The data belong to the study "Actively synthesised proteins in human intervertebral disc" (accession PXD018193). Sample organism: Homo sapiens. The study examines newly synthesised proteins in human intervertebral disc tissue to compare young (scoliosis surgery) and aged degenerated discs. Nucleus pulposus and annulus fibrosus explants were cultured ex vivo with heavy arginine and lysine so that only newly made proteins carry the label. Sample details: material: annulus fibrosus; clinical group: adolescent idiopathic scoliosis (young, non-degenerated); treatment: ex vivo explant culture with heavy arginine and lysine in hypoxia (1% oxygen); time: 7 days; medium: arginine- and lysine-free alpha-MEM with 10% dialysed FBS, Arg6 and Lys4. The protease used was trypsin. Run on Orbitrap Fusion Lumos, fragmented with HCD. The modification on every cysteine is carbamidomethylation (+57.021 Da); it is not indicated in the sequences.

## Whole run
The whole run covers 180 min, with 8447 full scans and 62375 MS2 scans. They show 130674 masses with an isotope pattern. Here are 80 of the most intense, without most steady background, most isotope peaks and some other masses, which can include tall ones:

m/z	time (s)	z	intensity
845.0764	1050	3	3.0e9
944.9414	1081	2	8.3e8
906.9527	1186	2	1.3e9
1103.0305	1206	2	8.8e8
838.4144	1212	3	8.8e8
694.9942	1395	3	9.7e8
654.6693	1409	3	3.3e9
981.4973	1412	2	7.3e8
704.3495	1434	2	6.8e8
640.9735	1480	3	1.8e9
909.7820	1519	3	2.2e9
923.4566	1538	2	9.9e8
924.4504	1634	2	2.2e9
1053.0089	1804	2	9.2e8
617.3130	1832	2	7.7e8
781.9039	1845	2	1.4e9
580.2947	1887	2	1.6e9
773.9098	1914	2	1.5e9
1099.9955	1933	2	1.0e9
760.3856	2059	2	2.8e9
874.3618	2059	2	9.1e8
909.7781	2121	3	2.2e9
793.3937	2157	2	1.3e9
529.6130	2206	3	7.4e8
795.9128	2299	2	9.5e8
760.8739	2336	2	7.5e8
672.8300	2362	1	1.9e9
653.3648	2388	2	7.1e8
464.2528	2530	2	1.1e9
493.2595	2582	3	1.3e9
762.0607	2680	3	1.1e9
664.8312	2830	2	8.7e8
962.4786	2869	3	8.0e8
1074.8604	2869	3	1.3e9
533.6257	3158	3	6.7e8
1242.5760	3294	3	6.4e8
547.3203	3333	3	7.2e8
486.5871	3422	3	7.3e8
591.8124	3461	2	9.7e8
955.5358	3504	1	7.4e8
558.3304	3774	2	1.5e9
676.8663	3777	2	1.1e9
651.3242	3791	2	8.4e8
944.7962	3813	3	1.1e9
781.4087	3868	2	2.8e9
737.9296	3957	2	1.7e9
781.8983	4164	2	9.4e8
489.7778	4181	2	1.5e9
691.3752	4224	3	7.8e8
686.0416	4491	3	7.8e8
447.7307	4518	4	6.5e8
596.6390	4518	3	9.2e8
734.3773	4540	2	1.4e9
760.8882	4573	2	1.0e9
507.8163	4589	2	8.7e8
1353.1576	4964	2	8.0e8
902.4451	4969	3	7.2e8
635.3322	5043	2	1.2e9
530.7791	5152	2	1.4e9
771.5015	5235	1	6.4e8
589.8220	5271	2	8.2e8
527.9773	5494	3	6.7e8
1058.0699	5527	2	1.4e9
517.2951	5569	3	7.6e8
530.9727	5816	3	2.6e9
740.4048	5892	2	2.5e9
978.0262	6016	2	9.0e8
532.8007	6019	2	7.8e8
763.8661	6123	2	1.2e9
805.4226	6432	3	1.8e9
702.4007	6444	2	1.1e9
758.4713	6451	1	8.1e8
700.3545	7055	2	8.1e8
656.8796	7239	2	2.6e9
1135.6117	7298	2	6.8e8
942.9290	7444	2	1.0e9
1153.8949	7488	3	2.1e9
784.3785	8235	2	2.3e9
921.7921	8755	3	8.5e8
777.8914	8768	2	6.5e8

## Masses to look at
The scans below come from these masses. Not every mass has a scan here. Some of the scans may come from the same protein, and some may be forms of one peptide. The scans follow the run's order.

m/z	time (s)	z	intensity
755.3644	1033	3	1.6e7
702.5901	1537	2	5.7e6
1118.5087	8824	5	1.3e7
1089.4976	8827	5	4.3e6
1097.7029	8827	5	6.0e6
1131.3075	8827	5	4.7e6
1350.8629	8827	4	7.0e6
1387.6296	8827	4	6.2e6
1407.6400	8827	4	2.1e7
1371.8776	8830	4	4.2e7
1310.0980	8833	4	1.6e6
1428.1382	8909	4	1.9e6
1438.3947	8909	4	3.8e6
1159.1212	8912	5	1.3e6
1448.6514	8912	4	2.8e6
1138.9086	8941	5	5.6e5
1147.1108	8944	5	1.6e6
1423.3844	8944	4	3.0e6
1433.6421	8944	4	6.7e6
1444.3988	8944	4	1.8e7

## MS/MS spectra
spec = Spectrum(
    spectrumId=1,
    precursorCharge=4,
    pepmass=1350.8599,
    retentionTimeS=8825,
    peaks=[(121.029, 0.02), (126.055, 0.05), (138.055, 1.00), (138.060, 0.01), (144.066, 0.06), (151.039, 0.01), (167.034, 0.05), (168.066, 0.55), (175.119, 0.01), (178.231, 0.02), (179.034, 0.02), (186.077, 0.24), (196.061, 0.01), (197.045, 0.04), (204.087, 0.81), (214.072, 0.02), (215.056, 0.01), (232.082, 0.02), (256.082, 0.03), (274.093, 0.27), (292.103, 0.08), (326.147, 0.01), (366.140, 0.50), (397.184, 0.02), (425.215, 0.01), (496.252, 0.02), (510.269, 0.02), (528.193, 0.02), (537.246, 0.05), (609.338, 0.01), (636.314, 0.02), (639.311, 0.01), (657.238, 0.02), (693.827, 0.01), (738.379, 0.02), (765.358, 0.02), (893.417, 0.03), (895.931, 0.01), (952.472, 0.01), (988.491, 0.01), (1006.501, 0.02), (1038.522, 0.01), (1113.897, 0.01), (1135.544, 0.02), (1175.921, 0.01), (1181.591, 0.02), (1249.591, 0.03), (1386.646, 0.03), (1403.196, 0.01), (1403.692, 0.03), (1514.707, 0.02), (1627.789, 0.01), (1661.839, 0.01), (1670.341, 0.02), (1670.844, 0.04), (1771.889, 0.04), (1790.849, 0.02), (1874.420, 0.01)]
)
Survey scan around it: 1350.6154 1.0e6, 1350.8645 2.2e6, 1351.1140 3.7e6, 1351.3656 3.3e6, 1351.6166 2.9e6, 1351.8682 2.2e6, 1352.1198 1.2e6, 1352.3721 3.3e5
Matches:
1) VPNNALEGLENLTALYLQHNEIQEVGSSMR with an N-glycan of about 2061 Da, composition not settled, probability 90%
Source protein: Fibromodulin (FMOD, Q06828)
What each peak is: y1+ +R at 175.12 | y5+ at 537.25 | y6+ +V at 636.31 | y7+ +E at 765.36 | y8+ +Q at 893.42 | y9+ +I at 1006.50 | y10+ +E at 1135.54 | y11+ +N at 1249.59 | y12+ +H at 1386.65 | y12++ at 693.83 | y13+ +Q at 1514.71 | y14+ +L at 1627.79 | y15+ +Y at 1790.85 | y15++ at 895.93 | y16++ +L at 952.47 | y18++ +TA at 1038.52 | b4+ at 425.22 | b5+ +A at 496.25 | b6+ +L at 609.34 | b7+ +E at 738.38 | y9-H2O+ at 988.49 | HexNAc fragment oxonium at 138.06 | HexNAc fragment oxonium at 144.07 | HexNAc-2H2O oxonium at 168.07 | HexNAc-H2O oxonium at 186.08 | HexNAc oxonium at 204.09 | HexHexNAc oxonium at 366.14 | Hex2HexNAc oxonium at 528.19 | Y0+++ at 1113.90 | Y1+++ at 1181.59 | Y0++ at 1670.34 | Y1++ at 1771.89 | internal PNN at 326.15 | internal PNNA at 397.18 | internal PNNAL at 510.27 | internal PNNALE at 639.31 | Y0++ isotope at 1670.84

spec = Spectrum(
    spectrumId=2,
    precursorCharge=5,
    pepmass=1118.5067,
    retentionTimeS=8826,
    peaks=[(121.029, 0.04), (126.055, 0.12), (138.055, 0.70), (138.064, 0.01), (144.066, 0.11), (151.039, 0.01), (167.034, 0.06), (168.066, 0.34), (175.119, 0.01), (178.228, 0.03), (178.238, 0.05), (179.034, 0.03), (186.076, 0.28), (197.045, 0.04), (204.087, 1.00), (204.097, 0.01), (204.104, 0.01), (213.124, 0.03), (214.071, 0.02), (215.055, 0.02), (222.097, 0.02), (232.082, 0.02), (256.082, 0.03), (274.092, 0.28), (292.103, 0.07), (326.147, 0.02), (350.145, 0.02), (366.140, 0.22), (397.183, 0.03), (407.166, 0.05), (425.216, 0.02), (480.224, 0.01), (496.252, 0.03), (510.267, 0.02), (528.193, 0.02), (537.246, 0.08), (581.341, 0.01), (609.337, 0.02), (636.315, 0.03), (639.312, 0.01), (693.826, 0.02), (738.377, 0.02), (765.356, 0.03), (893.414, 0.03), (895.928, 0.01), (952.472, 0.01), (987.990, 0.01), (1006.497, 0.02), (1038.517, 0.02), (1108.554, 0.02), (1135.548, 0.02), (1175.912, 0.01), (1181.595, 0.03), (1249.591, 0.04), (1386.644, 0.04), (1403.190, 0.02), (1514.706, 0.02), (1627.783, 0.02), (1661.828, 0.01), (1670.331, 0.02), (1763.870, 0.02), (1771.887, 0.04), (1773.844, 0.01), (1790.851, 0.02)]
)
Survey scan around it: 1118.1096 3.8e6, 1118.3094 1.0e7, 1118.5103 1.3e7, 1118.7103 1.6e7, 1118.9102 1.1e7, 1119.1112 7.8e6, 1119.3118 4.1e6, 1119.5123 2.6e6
Matches:
1) VPNNALEGLENLTALYLQHNEIQEVGSSMR, glycosylated (about 2247 Da of glycan, composition uncertain), taking the precursor as the M+2 isotope peak, probability 90%
Source protein: Fibromodulin (FMOD, Q06828)
What each peak is: y1+ +R at 175.12 | y4+ +SSM at 480.22 | y5+ +G at 537.25 | y6+ +V at 636.32 | y7+ +E at 765.36 | y8+ +Q at 893.41 | y9+ +I at 1006.50 | y10+ +E at 1135.55 | y11+ +N at 1249.59 | y12+ +H at 1386.64 | y12++ at 693.83 | y13+ +Q at 1514.71 | y14+ +L at 1627.78 | y15+ +Y at 1790.85 | y15++ at 895.93 | y16++ +L at 952.47 | y17++ +A at 987.99 | y18++ +T at 1038.52 | b4+ at 425.22 | b5+ +A at 496.25 | b6+ +L at 609.34 | b7+ +E at 738.38 | a6+ at 581.34 | HexNAc fragment oxonium at 138.06 | HexNAc fragment oxonium at 144.07 | HexNAc-2H2O oxonium at 168.07 | HexNAc-H2O oxonium at 186.08 | HexNAc oxonium at 204.09 | NeuAc-H2O oxonium at 274.09 | NeuAc oxonium at 292.10 | HexHexNAc oxonium at 366.14 | Hex2HexNAc oxonium at 528.19 | Y1+++ at 1181.60 | Y0++ at 1670.33 | Y1++ at 1771.89 | internal PNN at 326.15 | internal PNNA at 397.18 | internal PNNAL at 510.27 | internal PNNALE at 639.31

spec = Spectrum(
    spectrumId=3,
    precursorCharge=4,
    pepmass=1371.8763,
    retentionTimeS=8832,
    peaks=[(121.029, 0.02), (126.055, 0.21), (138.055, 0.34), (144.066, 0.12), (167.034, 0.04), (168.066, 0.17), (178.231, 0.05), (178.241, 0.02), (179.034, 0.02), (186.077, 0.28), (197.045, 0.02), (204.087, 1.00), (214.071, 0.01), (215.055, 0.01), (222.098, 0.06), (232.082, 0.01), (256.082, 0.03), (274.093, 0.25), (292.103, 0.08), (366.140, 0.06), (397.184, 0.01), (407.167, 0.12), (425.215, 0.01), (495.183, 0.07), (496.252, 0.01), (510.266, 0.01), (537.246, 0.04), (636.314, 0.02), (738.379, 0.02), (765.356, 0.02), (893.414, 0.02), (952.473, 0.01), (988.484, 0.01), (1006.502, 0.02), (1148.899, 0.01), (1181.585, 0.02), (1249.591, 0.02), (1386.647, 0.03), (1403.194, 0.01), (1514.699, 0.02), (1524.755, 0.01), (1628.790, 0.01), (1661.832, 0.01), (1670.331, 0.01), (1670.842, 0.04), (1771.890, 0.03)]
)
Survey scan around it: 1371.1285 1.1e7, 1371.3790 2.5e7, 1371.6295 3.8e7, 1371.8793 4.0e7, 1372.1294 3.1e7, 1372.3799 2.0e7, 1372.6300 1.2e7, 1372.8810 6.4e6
Matches:
1) VPNNALEGLENLTALYLQHNEIQEVGSSMR, glycosylated (about 2143 Da of glycan, composition uncertain), taking the precursor as the M+2 isotope peak, probability 90%
Source protein: Fibromodulin (FMOD, Q06828)
What each peak is: y5+ at 537.25 | y6+ +V at 636.31 | y7+ +E at 765.36 | y8+ +Q at 893.41 | y9+ +I at 1006.50 | y11+ +NE at 1249.59 | y12+ +H at 1386.65 | y13+ +Q at 1514.70 | y16++ +LYL at 952.47 | b4+ at 425.22 | b5+ +A at 496.25 | b7+ +LE at 738.38 | y9-H2O+ at 988.48 | HexNAc fragment oxonium at 138.06 | HexNAc fragment oxonium at 144.07 | HexNAc-2H2O oxonium at 168.07 | HexNAc-H2O oxonium at 186.08 | HexNAc oxonium at 204.09 | HexHexNAc oxonium at 366.14 | Y1+++ at 1181.59 | Y0++ at 1670.33 | Y1++ at 1771.89 | internal PNNA at 397.18 | internal PNNAL at 510.27 | Y0++ isotope at 1670.84

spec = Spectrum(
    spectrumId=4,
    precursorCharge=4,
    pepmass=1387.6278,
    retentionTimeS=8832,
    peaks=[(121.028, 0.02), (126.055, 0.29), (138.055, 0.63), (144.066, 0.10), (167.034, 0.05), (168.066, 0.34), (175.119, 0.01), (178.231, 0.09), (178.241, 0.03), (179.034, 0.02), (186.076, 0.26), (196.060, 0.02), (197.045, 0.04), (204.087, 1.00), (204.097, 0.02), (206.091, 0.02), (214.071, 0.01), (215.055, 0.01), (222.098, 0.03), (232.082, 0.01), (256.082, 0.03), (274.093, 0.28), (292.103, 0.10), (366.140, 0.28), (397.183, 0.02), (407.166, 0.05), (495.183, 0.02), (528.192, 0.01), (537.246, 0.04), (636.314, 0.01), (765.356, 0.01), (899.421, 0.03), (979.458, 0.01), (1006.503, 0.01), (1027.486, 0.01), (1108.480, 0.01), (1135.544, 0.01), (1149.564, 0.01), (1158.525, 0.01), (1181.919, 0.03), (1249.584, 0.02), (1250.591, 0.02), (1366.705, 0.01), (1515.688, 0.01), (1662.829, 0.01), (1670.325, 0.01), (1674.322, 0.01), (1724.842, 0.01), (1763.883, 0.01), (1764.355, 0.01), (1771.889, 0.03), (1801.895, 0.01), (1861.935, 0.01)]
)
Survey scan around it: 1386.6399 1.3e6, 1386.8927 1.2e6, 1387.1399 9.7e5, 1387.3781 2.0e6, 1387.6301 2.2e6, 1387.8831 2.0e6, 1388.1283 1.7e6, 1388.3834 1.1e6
Matches:
1) VPNNALEGLENLTALYLQHNEIQEVGSSMR with an N-glycan of about 2206 Da, composition not settled, taking the precursor as the M+2 isotope peak, probability 90%
Source protein: Fibromodulin (FMOD, Q06828)
What each peak is: y1+ +R at 175.12 | y5+ at 537.25 | y6+ +V at 636.31 | y7+ +E at 765.36 | y9+ +IQ at 1006.50 | y10+ +E at 1135.54 | y11+ +N at 1249.58 | HexNAc fragment oxonium at 138.06 | HexNAc fragment oxonium at 144.07 | HexNAc-2H2O oxonium at 168.07 | HexNAc-H2O oxonium at 186.08 | HexNAc oxonium at 204.09 | NeuAc-H2O oxonium at 274.09 | NeuAc oxonium at 292.10 | HexHexNAc oxonium at 366.14 | Hex2HexNAc oxonium at 528.19 | Y0++ at 1670.33 | Y1++ at 1771.89 | internal PNNA at 397.18 | y11+ isotope at 1250.59

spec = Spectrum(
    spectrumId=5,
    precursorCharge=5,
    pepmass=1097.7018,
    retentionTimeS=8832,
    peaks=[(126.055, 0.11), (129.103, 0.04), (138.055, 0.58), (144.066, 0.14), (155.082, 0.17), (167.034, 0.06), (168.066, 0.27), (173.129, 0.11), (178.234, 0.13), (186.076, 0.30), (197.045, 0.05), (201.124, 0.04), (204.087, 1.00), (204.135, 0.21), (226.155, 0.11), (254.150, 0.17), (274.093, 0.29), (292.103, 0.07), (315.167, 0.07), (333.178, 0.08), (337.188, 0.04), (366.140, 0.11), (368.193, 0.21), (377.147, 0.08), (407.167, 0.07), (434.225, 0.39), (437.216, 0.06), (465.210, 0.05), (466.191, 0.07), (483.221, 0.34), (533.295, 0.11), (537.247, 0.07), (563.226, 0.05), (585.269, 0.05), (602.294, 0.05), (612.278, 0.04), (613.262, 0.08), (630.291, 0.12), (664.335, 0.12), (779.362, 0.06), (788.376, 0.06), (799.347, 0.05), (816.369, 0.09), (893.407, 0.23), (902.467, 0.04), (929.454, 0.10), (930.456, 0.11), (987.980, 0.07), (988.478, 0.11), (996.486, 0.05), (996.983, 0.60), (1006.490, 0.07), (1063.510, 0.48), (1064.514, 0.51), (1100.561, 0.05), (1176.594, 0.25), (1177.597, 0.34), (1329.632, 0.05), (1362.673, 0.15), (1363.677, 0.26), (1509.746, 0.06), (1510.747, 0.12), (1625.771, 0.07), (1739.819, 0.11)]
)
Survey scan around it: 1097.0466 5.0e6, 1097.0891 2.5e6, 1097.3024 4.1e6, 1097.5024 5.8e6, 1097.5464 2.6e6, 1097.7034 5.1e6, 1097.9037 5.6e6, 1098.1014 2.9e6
Matches: no confident match

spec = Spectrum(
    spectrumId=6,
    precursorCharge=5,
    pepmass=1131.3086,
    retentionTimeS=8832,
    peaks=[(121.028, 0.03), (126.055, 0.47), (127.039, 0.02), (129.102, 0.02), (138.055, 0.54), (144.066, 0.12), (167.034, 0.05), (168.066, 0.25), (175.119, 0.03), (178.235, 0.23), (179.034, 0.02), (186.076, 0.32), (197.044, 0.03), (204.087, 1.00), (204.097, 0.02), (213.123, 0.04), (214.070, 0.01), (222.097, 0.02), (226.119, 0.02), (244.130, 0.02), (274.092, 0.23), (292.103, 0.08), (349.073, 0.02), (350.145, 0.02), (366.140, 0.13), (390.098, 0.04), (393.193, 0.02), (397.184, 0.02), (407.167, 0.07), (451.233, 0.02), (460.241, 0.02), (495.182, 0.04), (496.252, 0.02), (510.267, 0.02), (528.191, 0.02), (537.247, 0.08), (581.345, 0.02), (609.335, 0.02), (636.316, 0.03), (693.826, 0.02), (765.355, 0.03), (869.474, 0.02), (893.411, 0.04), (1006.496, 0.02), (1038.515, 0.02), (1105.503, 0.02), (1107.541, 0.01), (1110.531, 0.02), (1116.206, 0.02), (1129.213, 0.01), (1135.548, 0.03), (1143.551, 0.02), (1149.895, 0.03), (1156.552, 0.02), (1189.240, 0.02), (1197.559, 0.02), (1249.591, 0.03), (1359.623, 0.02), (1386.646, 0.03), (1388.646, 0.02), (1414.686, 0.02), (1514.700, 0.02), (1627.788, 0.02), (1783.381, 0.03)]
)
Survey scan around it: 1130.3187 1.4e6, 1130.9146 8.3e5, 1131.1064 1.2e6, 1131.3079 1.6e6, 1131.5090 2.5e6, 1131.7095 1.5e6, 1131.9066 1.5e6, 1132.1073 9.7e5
Matches: unassigned

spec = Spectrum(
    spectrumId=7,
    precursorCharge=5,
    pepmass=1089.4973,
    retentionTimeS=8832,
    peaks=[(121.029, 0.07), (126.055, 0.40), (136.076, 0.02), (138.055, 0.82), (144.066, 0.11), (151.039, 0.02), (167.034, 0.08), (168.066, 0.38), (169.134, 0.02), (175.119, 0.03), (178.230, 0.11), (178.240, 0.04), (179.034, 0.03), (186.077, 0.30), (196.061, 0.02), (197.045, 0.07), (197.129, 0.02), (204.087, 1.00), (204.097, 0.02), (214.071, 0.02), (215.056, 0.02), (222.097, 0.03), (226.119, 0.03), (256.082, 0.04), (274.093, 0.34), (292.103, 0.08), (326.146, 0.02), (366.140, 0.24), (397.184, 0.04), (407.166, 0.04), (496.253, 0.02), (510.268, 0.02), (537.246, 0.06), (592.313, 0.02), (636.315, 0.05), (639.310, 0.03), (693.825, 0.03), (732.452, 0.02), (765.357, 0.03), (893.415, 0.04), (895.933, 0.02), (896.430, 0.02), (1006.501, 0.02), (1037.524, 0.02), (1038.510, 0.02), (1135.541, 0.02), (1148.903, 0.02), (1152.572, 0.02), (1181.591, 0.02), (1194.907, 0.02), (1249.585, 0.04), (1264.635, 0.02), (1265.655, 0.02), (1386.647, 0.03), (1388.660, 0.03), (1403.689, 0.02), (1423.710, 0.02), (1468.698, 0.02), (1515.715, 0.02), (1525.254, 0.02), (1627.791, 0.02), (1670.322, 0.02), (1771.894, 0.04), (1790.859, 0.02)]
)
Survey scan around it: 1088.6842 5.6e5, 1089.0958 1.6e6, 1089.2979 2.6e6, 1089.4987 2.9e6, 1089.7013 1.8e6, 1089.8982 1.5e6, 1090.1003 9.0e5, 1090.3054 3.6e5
Matches:
1) VPNNALEGLENLTALYLQHNEIQEVGSSMR with an N-glycan of about 2102 Da, composition not settled, taking the precursor as the M+2 isotope peak, probability 90%
Source protein: Fibromodulin (FMOD, Q06828)
What each peak is: y1+ +R at 175.12 | y5+ at 537.25 | y6+ +V at 636.32 | y7+ +E at 765.36 | y8+ +Q at 893.42 | y9+ +I at 1006.50 | y10+ +E at 1135.54 | y11+ +N at 1249.59 | y12+ +H at 1386.65 | y12++ at 693.83 | y14+ +LQ at 1627.79 | y15+ +Y at 1790.86 | y15++ at 895.93 | y18++ +TAL at 1038.51 | b2+ +VP at 197.13 | b5+ +NNA at 496.25 | b10+ at 1037.52 | b6-NH3+ at 592.31 | a2+ at 169.13 | HexNAc fragment oxonium at 138.06 | HexNAc fragment oxonium at 144.07 | HexNAc-2H2O oxonium at 168.07 | HexNAc-H2O oxonium at 186.08 | HexNAc oxonium at 204.09 | HexHexNAc oxonium at 366.14 | Y1+++ at 1181.59 | Y0++ at 1670.32 | Y1++ at 1771.89 | internal PNN at 326.15 | internal PNNA at 397.18 | internal PNNAL at 510.27 | internal PNNALE at 639.31 | imm(Y) at 136.08 | y15++ isotope at 896.43

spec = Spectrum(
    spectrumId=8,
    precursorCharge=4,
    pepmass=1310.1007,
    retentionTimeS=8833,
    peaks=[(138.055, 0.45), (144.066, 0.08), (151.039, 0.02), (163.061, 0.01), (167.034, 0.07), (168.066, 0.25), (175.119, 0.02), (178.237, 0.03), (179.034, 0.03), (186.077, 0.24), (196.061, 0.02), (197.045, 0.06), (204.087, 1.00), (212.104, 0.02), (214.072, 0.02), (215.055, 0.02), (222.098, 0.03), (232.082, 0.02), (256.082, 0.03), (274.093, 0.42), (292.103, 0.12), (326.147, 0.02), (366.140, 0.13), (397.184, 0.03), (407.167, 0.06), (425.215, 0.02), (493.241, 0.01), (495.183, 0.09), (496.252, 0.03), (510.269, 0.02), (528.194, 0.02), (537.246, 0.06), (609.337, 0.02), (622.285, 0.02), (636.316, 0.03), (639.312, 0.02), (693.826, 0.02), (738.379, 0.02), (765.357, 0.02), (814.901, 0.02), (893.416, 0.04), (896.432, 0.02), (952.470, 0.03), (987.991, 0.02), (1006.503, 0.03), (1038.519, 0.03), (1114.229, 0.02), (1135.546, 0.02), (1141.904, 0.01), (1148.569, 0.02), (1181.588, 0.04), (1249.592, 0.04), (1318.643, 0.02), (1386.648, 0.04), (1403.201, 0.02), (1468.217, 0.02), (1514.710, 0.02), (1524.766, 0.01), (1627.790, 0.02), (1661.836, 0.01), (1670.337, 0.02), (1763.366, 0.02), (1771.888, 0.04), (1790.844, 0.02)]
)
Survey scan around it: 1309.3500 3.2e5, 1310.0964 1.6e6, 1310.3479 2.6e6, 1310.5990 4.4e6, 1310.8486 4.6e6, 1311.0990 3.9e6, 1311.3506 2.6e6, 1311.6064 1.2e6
Matches:
1) VPNNALEGLENLTALYLQHNEIQEVGSSMR, glycosylated (about 1898 Da of glycan, composition uncertain), probability 90%
Source protein: Fibromodulin (FMOD, Q06828)
What each peak is: y1+ +R at 175.12 | y5+ at 537.25 | y6+ +V at 636.32 | y7+ +E at 765.36 | y8+ +Q at 893.42 | y9+ +I at 1006.50 | y10+ +E at 1135.55 | y11+ +N at 1249.59 | y12+ +H at 1386.65 | y12++ at 693.83 | y13+ +Q at 1514.71 | y14+ +L at 1627.79 | y15+ +Y at 1790.84 | y16++ +L at 952.47 | y17++ +A at 987.99 | y18++ +T at 1038.52 | b4+ at 425.22 | b5+ +A at 496.25 | b6+ +L at 609.34 | b7+ +E at 738.38 | HexNAc fragment oxonium at 138.06 | HexNAc fragment oxonium at 144.07 | HexNAc-2H2O oxonium at 168.07 | HexNAc-H2O oxonium at 186.08 | HexNAc oxonium at 204.09 | NeuAc-H2O oxonium at 274.09 | NeuAc oxonium at 292.10 | HexHexNAc oxonium at 366.14 | Hex2HexNAc oxonium at 528.19 | Y1+++ at 1181.59 | Y0++ at 1670.34 | Y1++ at 1771.89 | internal PN at 212.10 | internal PNN at 326.15 | internal PNNA at 397.18 | internal PNNAL at 510.27 | internal PNNALE at 639.31

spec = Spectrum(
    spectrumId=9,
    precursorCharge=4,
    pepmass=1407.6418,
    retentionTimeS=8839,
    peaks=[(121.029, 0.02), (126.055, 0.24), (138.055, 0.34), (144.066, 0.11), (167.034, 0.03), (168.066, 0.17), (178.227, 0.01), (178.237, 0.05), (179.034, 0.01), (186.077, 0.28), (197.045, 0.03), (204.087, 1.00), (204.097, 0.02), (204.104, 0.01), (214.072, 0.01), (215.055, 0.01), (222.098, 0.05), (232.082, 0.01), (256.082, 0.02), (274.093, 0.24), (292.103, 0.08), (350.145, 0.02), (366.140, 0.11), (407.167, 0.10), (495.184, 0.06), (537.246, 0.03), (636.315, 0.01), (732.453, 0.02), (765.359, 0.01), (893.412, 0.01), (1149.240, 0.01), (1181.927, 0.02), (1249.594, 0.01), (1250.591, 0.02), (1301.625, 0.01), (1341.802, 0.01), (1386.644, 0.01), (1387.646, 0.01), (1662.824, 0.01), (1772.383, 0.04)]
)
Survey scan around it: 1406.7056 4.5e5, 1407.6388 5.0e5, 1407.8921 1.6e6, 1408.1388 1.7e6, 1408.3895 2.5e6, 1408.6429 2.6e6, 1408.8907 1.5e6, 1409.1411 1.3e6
Matches: unidentified

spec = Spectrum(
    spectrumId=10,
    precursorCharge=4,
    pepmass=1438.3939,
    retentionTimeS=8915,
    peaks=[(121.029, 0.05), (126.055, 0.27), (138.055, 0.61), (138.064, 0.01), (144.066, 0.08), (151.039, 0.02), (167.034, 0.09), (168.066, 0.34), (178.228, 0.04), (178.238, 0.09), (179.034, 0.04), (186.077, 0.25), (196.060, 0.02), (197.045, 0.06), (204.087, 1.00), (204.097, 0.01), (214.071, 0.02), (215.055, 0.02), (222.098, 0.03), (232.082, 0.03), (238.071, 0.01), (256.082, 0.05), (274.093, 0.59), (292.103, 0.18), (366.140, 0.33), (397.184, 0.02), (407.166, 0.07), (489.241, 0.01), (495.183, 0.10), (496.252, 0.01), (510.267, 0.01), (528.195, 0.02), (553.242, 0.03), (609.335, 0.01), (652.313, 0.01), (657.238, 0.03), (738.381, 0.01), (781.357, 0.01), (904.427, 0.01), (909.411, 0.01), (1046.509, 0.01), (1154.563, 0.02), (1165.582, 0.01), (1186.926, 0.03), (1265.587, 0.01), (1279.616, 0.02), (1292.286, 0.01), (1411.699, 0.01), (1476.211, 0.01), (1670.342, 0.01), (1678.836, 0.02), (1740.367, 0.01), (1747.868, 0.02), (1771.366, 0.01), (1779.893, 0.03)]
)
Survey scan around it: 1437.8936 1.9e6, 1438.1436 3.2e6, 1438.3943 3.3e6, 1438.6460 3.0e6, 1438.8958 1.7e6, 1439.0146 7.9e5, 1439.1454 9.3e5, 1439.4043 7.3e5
Matches: unassigned

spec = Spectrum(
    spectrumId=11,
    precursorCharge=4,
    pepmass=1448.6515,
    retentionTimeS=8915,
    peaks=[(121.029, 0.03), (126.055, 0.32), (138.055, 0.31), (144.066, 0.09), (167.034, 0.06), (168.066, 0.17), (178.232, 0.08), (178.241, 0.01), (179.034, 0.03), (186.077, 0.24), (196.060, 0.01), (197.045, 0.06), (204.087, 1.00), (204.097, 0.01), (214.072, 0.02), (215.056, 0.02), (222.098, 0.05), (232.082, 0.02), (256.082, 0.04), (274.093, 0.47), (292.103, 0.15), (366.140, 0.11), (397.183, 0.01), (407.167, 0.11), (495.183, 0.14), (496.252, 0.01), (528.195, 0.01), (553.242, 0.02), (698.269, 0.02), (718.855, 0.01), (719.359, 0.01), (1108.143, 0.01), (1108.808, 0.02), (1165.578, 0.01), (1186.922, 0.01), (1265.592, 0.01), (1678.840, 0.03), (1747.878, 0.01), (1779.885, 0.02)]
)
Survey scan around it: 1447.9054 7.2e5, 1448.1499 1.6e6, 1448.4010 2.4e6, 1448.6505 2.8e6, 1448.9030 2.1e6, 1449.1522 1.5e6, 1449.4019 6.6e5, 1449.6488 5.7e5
Matches: none found

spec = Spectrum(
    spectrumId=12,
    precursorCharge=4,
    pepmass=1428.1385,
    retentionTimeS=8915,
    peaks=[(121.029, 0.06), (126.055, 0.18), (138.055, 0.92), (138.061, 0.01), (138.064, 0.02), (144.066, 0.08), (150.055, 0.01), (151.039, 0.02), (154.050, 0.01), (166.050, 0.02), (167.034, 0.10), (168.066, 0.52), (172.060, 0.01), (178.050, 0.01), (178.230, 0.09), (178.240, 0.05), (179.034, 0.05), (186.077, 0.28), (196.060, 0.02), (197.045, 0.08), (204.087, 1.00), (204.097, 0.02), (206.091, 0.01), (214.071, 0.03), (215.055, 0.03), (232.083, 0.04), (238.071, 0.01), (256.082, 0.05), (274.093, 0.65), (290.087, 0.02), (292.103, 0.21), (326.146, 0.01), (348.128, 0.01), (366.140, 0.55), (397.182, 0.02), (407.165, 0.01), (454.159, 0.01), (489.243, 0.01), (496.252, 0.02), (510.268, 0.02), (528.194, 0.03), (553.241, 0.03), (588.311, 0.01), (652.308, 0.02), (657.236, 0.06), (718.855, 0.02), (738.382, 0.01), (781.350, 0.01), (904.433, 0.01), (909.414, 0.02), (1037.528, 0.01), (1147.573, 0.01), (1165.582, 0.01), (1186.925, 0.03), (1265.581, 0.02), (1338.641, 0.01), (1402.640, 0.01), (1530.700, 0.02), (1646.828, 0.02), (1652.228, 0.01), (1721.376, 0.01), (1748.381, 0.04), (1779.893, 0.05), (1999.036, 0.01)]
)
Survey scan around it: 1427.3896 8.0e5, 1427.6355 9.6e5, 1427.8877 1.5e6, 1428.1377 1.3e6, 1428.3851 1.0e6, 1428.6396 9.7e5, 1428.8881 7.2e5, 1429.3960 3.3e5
Matches: not identified

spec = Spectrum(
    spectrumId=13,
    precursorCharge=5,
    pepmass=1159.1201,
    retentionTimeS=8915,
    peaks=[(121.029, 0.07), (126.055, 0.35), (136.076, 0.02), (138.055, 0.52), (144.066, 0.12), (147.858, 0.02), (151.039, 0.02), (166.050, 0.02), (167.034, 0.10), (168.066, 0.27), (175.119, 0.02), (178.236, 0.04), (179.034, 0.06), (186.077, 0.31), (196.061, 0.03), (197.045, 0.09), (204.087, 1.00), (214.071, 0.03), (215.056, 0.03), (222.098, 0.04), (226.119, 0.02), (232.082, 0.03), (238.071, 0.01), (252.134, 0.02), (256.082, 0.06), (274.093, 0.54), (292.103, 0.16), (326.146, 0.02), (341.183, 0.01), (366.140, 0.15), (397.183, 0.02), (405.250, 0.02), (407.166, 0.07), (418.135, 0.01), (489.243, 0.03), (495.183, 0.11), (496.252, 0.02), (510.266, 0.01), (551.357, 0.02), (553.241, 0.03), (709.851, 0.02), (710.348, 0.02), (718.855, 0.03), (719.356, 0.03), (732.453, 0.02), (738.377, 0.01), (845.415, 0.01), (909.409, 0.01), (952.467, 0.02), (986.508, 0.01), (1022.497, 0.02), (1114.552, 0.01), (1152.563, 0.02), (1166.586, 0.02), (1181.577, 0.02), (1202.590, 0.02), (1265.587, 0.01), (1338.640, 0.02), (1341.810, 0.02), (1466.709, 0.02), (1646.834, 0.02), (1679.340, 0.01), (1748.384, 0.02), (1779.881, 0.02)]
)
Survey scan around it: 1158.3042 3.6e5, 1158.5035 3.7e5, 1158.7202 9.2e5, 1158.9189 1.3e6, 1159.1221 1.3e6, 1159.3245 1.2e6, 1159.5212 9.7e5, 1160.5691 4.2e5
Matches: no reliable match

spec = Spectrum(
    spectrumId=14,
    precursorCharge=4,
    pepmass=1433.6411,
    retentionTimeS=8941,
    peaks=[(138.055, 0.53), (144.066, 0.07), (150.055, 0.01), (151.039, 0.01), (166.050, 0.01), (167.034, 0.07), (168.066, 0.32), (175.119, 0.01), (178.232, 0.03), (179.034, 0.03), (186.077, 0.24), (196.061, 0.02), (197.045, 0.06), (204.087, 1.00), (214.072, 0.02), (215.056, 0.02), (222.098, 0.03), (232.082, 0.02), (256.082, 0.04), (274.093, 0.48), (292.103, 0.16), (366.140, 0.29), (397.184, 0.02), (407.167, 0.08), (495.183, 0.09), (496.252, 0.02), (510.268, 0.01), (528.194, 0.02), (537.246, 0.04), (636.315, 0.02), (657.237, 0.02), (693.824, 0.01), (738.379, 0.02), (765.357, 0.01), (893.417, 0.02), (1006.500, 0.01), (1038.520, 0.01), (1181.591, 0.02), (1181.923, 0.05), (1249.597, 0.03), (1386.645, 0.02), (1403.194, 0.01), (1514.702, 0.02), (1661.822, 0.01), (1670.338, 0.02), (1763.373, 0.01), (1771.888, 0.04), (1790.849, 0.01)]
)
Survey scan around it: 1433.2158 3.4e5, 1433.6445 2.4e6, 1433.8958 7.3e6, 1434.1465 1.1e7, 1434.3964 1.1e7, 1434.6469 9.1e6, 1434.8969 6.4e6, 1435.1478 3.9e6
Matches:
1) VPNNALEGLENLTALYLQHNEIQEVGSSMR carrying about 2392 Da of N-glycan of unsettled composition, probability 90%
Source protein: Fibromodulin (FMOD, Q06828)
What each peak is: y1+ +R at 175.12 | y5+ at 537.25 | y6+ +V at 636.32 | y7+ +E at 765.36 | y8+ +Q at 893.42 | y9+ +I at 1006.50 | y11+ +NE at 1249.60 | y12+ +H at 1386.65 | y12++ at 693.82 | y13+ +Q at 1514.70 | y15+ +YL at 1790.85 | y18++ +TAL at 1038.52 | b5+ at 496.25 | b7+ +LE at 738.38 | HexNAc fragment oxonium at 138.06 | HexNAc fragment oxonium at 144.07 | HexNAc-2H2O oxonium at 168.07 | HexNAc-H2O oxonium at 186.08 | HexNAc oxonium at 204.09 | NeuAc-H2O oxonium at 274.09 | NeuAc oxonium at 292.10 | HexHexNAc oxonium at 366.14 | Hex2HexNAc oxonium at 528.19 | HexHexNAcNeuAc oxonium at 657.24 | Y1+++ at 1181.59 | Y0++ at 1670.34 | Y1++ at 1771.89 | internal PNNA at 397.18 | internal PNNAL at 510.27 | Y1+++ isotope at 1181.92

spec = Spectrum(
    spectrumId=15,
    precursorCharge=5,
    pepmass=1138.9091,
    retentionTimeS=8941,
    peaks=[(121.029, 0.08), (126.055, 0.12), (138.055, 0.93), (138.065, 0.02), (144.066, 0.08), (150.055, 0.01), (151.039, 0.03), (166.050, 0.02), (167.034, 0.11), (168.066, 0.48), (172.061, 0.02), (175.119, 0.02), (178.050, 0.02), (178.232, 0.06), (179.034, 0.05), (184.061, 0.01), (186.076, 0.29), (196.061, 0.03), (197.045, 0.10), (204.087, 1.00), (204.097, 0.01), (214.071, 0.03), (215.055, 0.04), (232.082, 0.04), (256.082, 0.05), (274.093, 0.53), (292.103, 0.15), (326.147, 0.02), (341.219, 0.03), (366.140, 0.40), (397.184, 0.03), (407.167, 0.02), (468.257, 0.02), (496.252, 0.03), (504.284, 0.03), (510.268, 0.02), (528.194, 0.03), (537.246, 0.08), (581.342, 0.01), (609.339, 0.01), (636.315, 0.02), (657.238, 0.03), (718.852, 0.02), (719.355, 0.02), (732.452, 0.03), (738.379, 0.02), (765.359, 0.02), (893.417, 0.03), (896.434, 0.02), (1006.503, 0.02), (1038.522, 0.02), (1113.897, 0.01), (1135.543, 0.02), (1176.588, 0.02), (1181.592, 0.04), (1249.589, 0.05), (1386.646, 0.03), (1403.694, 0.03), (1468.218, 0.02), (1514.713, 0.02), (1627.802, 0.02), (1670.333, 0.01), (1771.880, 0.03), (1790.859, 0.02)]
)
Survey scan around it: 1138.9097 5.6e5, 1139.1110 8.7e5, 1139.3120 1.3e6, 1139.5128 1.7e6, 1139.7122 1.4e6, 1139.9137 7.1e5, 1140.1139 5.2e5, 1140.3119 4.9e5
Matches:
1) VPNNALEGLENLTALYLQHNEIQEVGSSMR with an N-glycan of about 2351 Da, composition not settled, probability 90%
Source protein: Fibromodulin (FMOD, Q06828)
What each peak is: y1+ +R at 175.12 | y5+ at 537.25 | y6+ +V at 636.32 | y7+ +E at 765.36 | y8+ +Q at 893.42 | y9+ +I at 1006.50 | y10+ +E at 1135.54 | y11+ +N at 1249.59 | y12+ +H at 1386.65 | y13+ +Q at 1514.71 | y14+ +L at 1627.80 | y15+ +Y at 1790.86 | y18++ +TAL at 1038.52 | b5+ at 496.25 | b6+ +L at 609.34 | b7+ +E at 738.38 | a5+ at 468.26 | a6+ at 581.34 | HexNAc fragment oxonium at 138.06 | HexNAc fragment oxonium at 144.07 | HexNAc-2H2O oxonium at 168.07 | HexNAc-H2O oxonium at 186.08 | HexNAc oxonium at 204.09 | HexHexNAc oxonium at 366.14 | Hex2HexNAc oxonium at 528.19 | Y0+++ at 1113.90 | Y1+++ at 1181.59 | Y0++ at 1670.33 | Y1++ at 1771.88 | internal PNN at 326.15 | internal PNNA at 397.18 | internal PNNAL at 510.27

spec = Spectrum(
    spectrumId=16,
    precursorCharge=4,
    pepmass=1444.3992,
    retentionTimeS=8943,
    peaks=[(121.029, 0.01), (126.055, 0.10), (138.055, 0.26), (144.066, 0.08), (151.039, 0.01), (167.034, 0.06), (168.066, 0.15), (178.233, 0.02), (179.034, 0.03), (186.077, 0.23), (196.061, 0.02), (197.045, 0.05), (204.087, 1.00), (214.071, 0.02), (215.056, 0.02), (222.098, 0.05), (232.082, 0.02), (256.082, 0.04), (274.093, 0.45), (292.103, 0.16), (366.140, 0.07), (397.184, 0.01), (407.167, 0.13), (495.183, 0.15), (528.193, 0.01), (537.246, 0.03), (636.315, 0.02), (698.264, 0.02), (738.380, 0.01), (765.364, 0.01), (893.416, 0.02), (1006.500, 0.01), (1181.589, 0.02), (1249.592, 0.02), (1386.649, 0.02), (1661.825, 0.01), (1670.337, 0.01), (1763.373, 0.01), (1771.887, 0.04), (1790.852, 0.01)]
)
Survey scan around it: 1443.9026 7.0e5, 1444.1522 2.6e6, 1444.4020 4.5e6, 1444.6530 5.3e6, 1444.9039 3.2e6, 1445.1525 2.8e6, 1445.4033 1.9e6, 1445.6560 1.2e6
Matches:
1) VPNNALEGLENLTALYLQHNEIQEVGSSMR plus an N-glycan near 2434 Da; its composition is open, taking the precursor as the M+1 isotope peak, probability 90%
Source protein: Fibromodulin (FMOD, Q06828)
What each peak is: y5+ at 537.25 | y6+ +V at 636.32 | y7+ +E at 765.36 | y8+ +Q at 893.42 | y9+ +I at 1006.50 | y11+ +NE at 1249.59 | y12+ +H at 1386.65 | y15+ +YLQ at 1790.85 | b7+ at 738.38 | HexNAc fragment oxonium at 138.06 | HexNAc fragment oxonium at 144.07 | HexNAc-2H2O oxonium at 168.07 | HexNAc-H2O oxonium at 186.08 | HexNAc oxonium at 204.09 | NeuAc-H2O oxonium at 274.09 | NeuAc oxonium at 292.10 | HexHexNAc oxonium at 366.14 | Hex2HexNAc oxonium at 528.19 | Y1+++ at 1181.59 | Y0++ at 1670.34 | Y1++ at 1771.89 | internal PNNA at 397.18

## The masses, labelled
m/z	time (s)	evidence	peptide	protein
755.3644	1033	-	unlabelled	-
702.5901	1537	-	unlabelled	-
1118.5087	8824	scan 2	VPNNALEGLENLTALYLQHNEIQEVGSSMR plus an N-glycan near 2247 Da; its composition is open, taking the precursor as the M+2 isotope peak	FMOD
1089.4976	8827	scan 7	VPNNALEGLENLTALYLQHNEIQEVGSSMR carrying about 2102 Da of N-glycan of unsettled composition, taking the precursor as the M+2 isotope peak	FMOD
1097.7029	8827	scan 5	unlabelled	-
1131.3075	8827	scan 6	unlabelled	-
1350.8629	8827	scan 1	VPNNALEGLENLTALYLQHNEIQEVGSSMR plus an N-glycan near 2061 Da; its composition is open	FMOD
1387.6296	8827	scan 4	VPNNALEGLENLTALYLQHNEIQEVGSSMR plus an N-glycan near 2206 Da; its composition is open, taking the precursor as the M+2 isotope peak	FMOD
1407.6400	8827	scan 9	unlabelled	-
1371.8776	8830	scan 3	VPNNALEGLENLTALYLQHNEIQEVGSSMR carrying about 2143 Da of N-glycan of unsettled composition, taking the precursor as the M+2 isotope peak	FMOD
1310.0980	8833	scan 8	VPNNALEGLENLTALYLQHNEIQEVGSSMR with an N-glycan of about 1898 Da, composition not settled	FMOD
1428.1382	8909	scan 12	unlabelled	-
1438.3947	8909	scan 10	unlabelled	-
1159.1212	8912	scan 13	unlabelled	-
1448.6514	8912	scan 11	unlabelled	-
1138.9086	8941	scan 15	VPNNALEGLENLTALYLQHNEIQEVGSSMR, glycosylated (about 2351 Da of glycan, composition uncertain)	FMOD
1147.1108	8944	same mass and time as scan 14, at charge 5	VPNNALEGLENLTALYLQHNEIQEVGSSMR plus an N-glycan near 2392 Da; its composition is open	FMOD
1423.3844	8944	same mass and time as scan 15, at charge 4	VPNNALEGLENLTALYLQHNEIQEVGSSMR plus an N-glycan near 2351 Da; its composition is open	FMOD
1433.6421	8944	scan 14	VPNNALEGLENLTALYLQHNEIQEVGSSMR, glycosylated (about 2392 Da of glycan, composition uncertain)	FMOD
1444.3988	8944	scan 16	VPNNALEGLENLTALYLQHNEIQEVGSSMR carrying about 2434 Da of N-glycan of unsettled composition, taking the precursor as the M+1 isotope peak	FMOD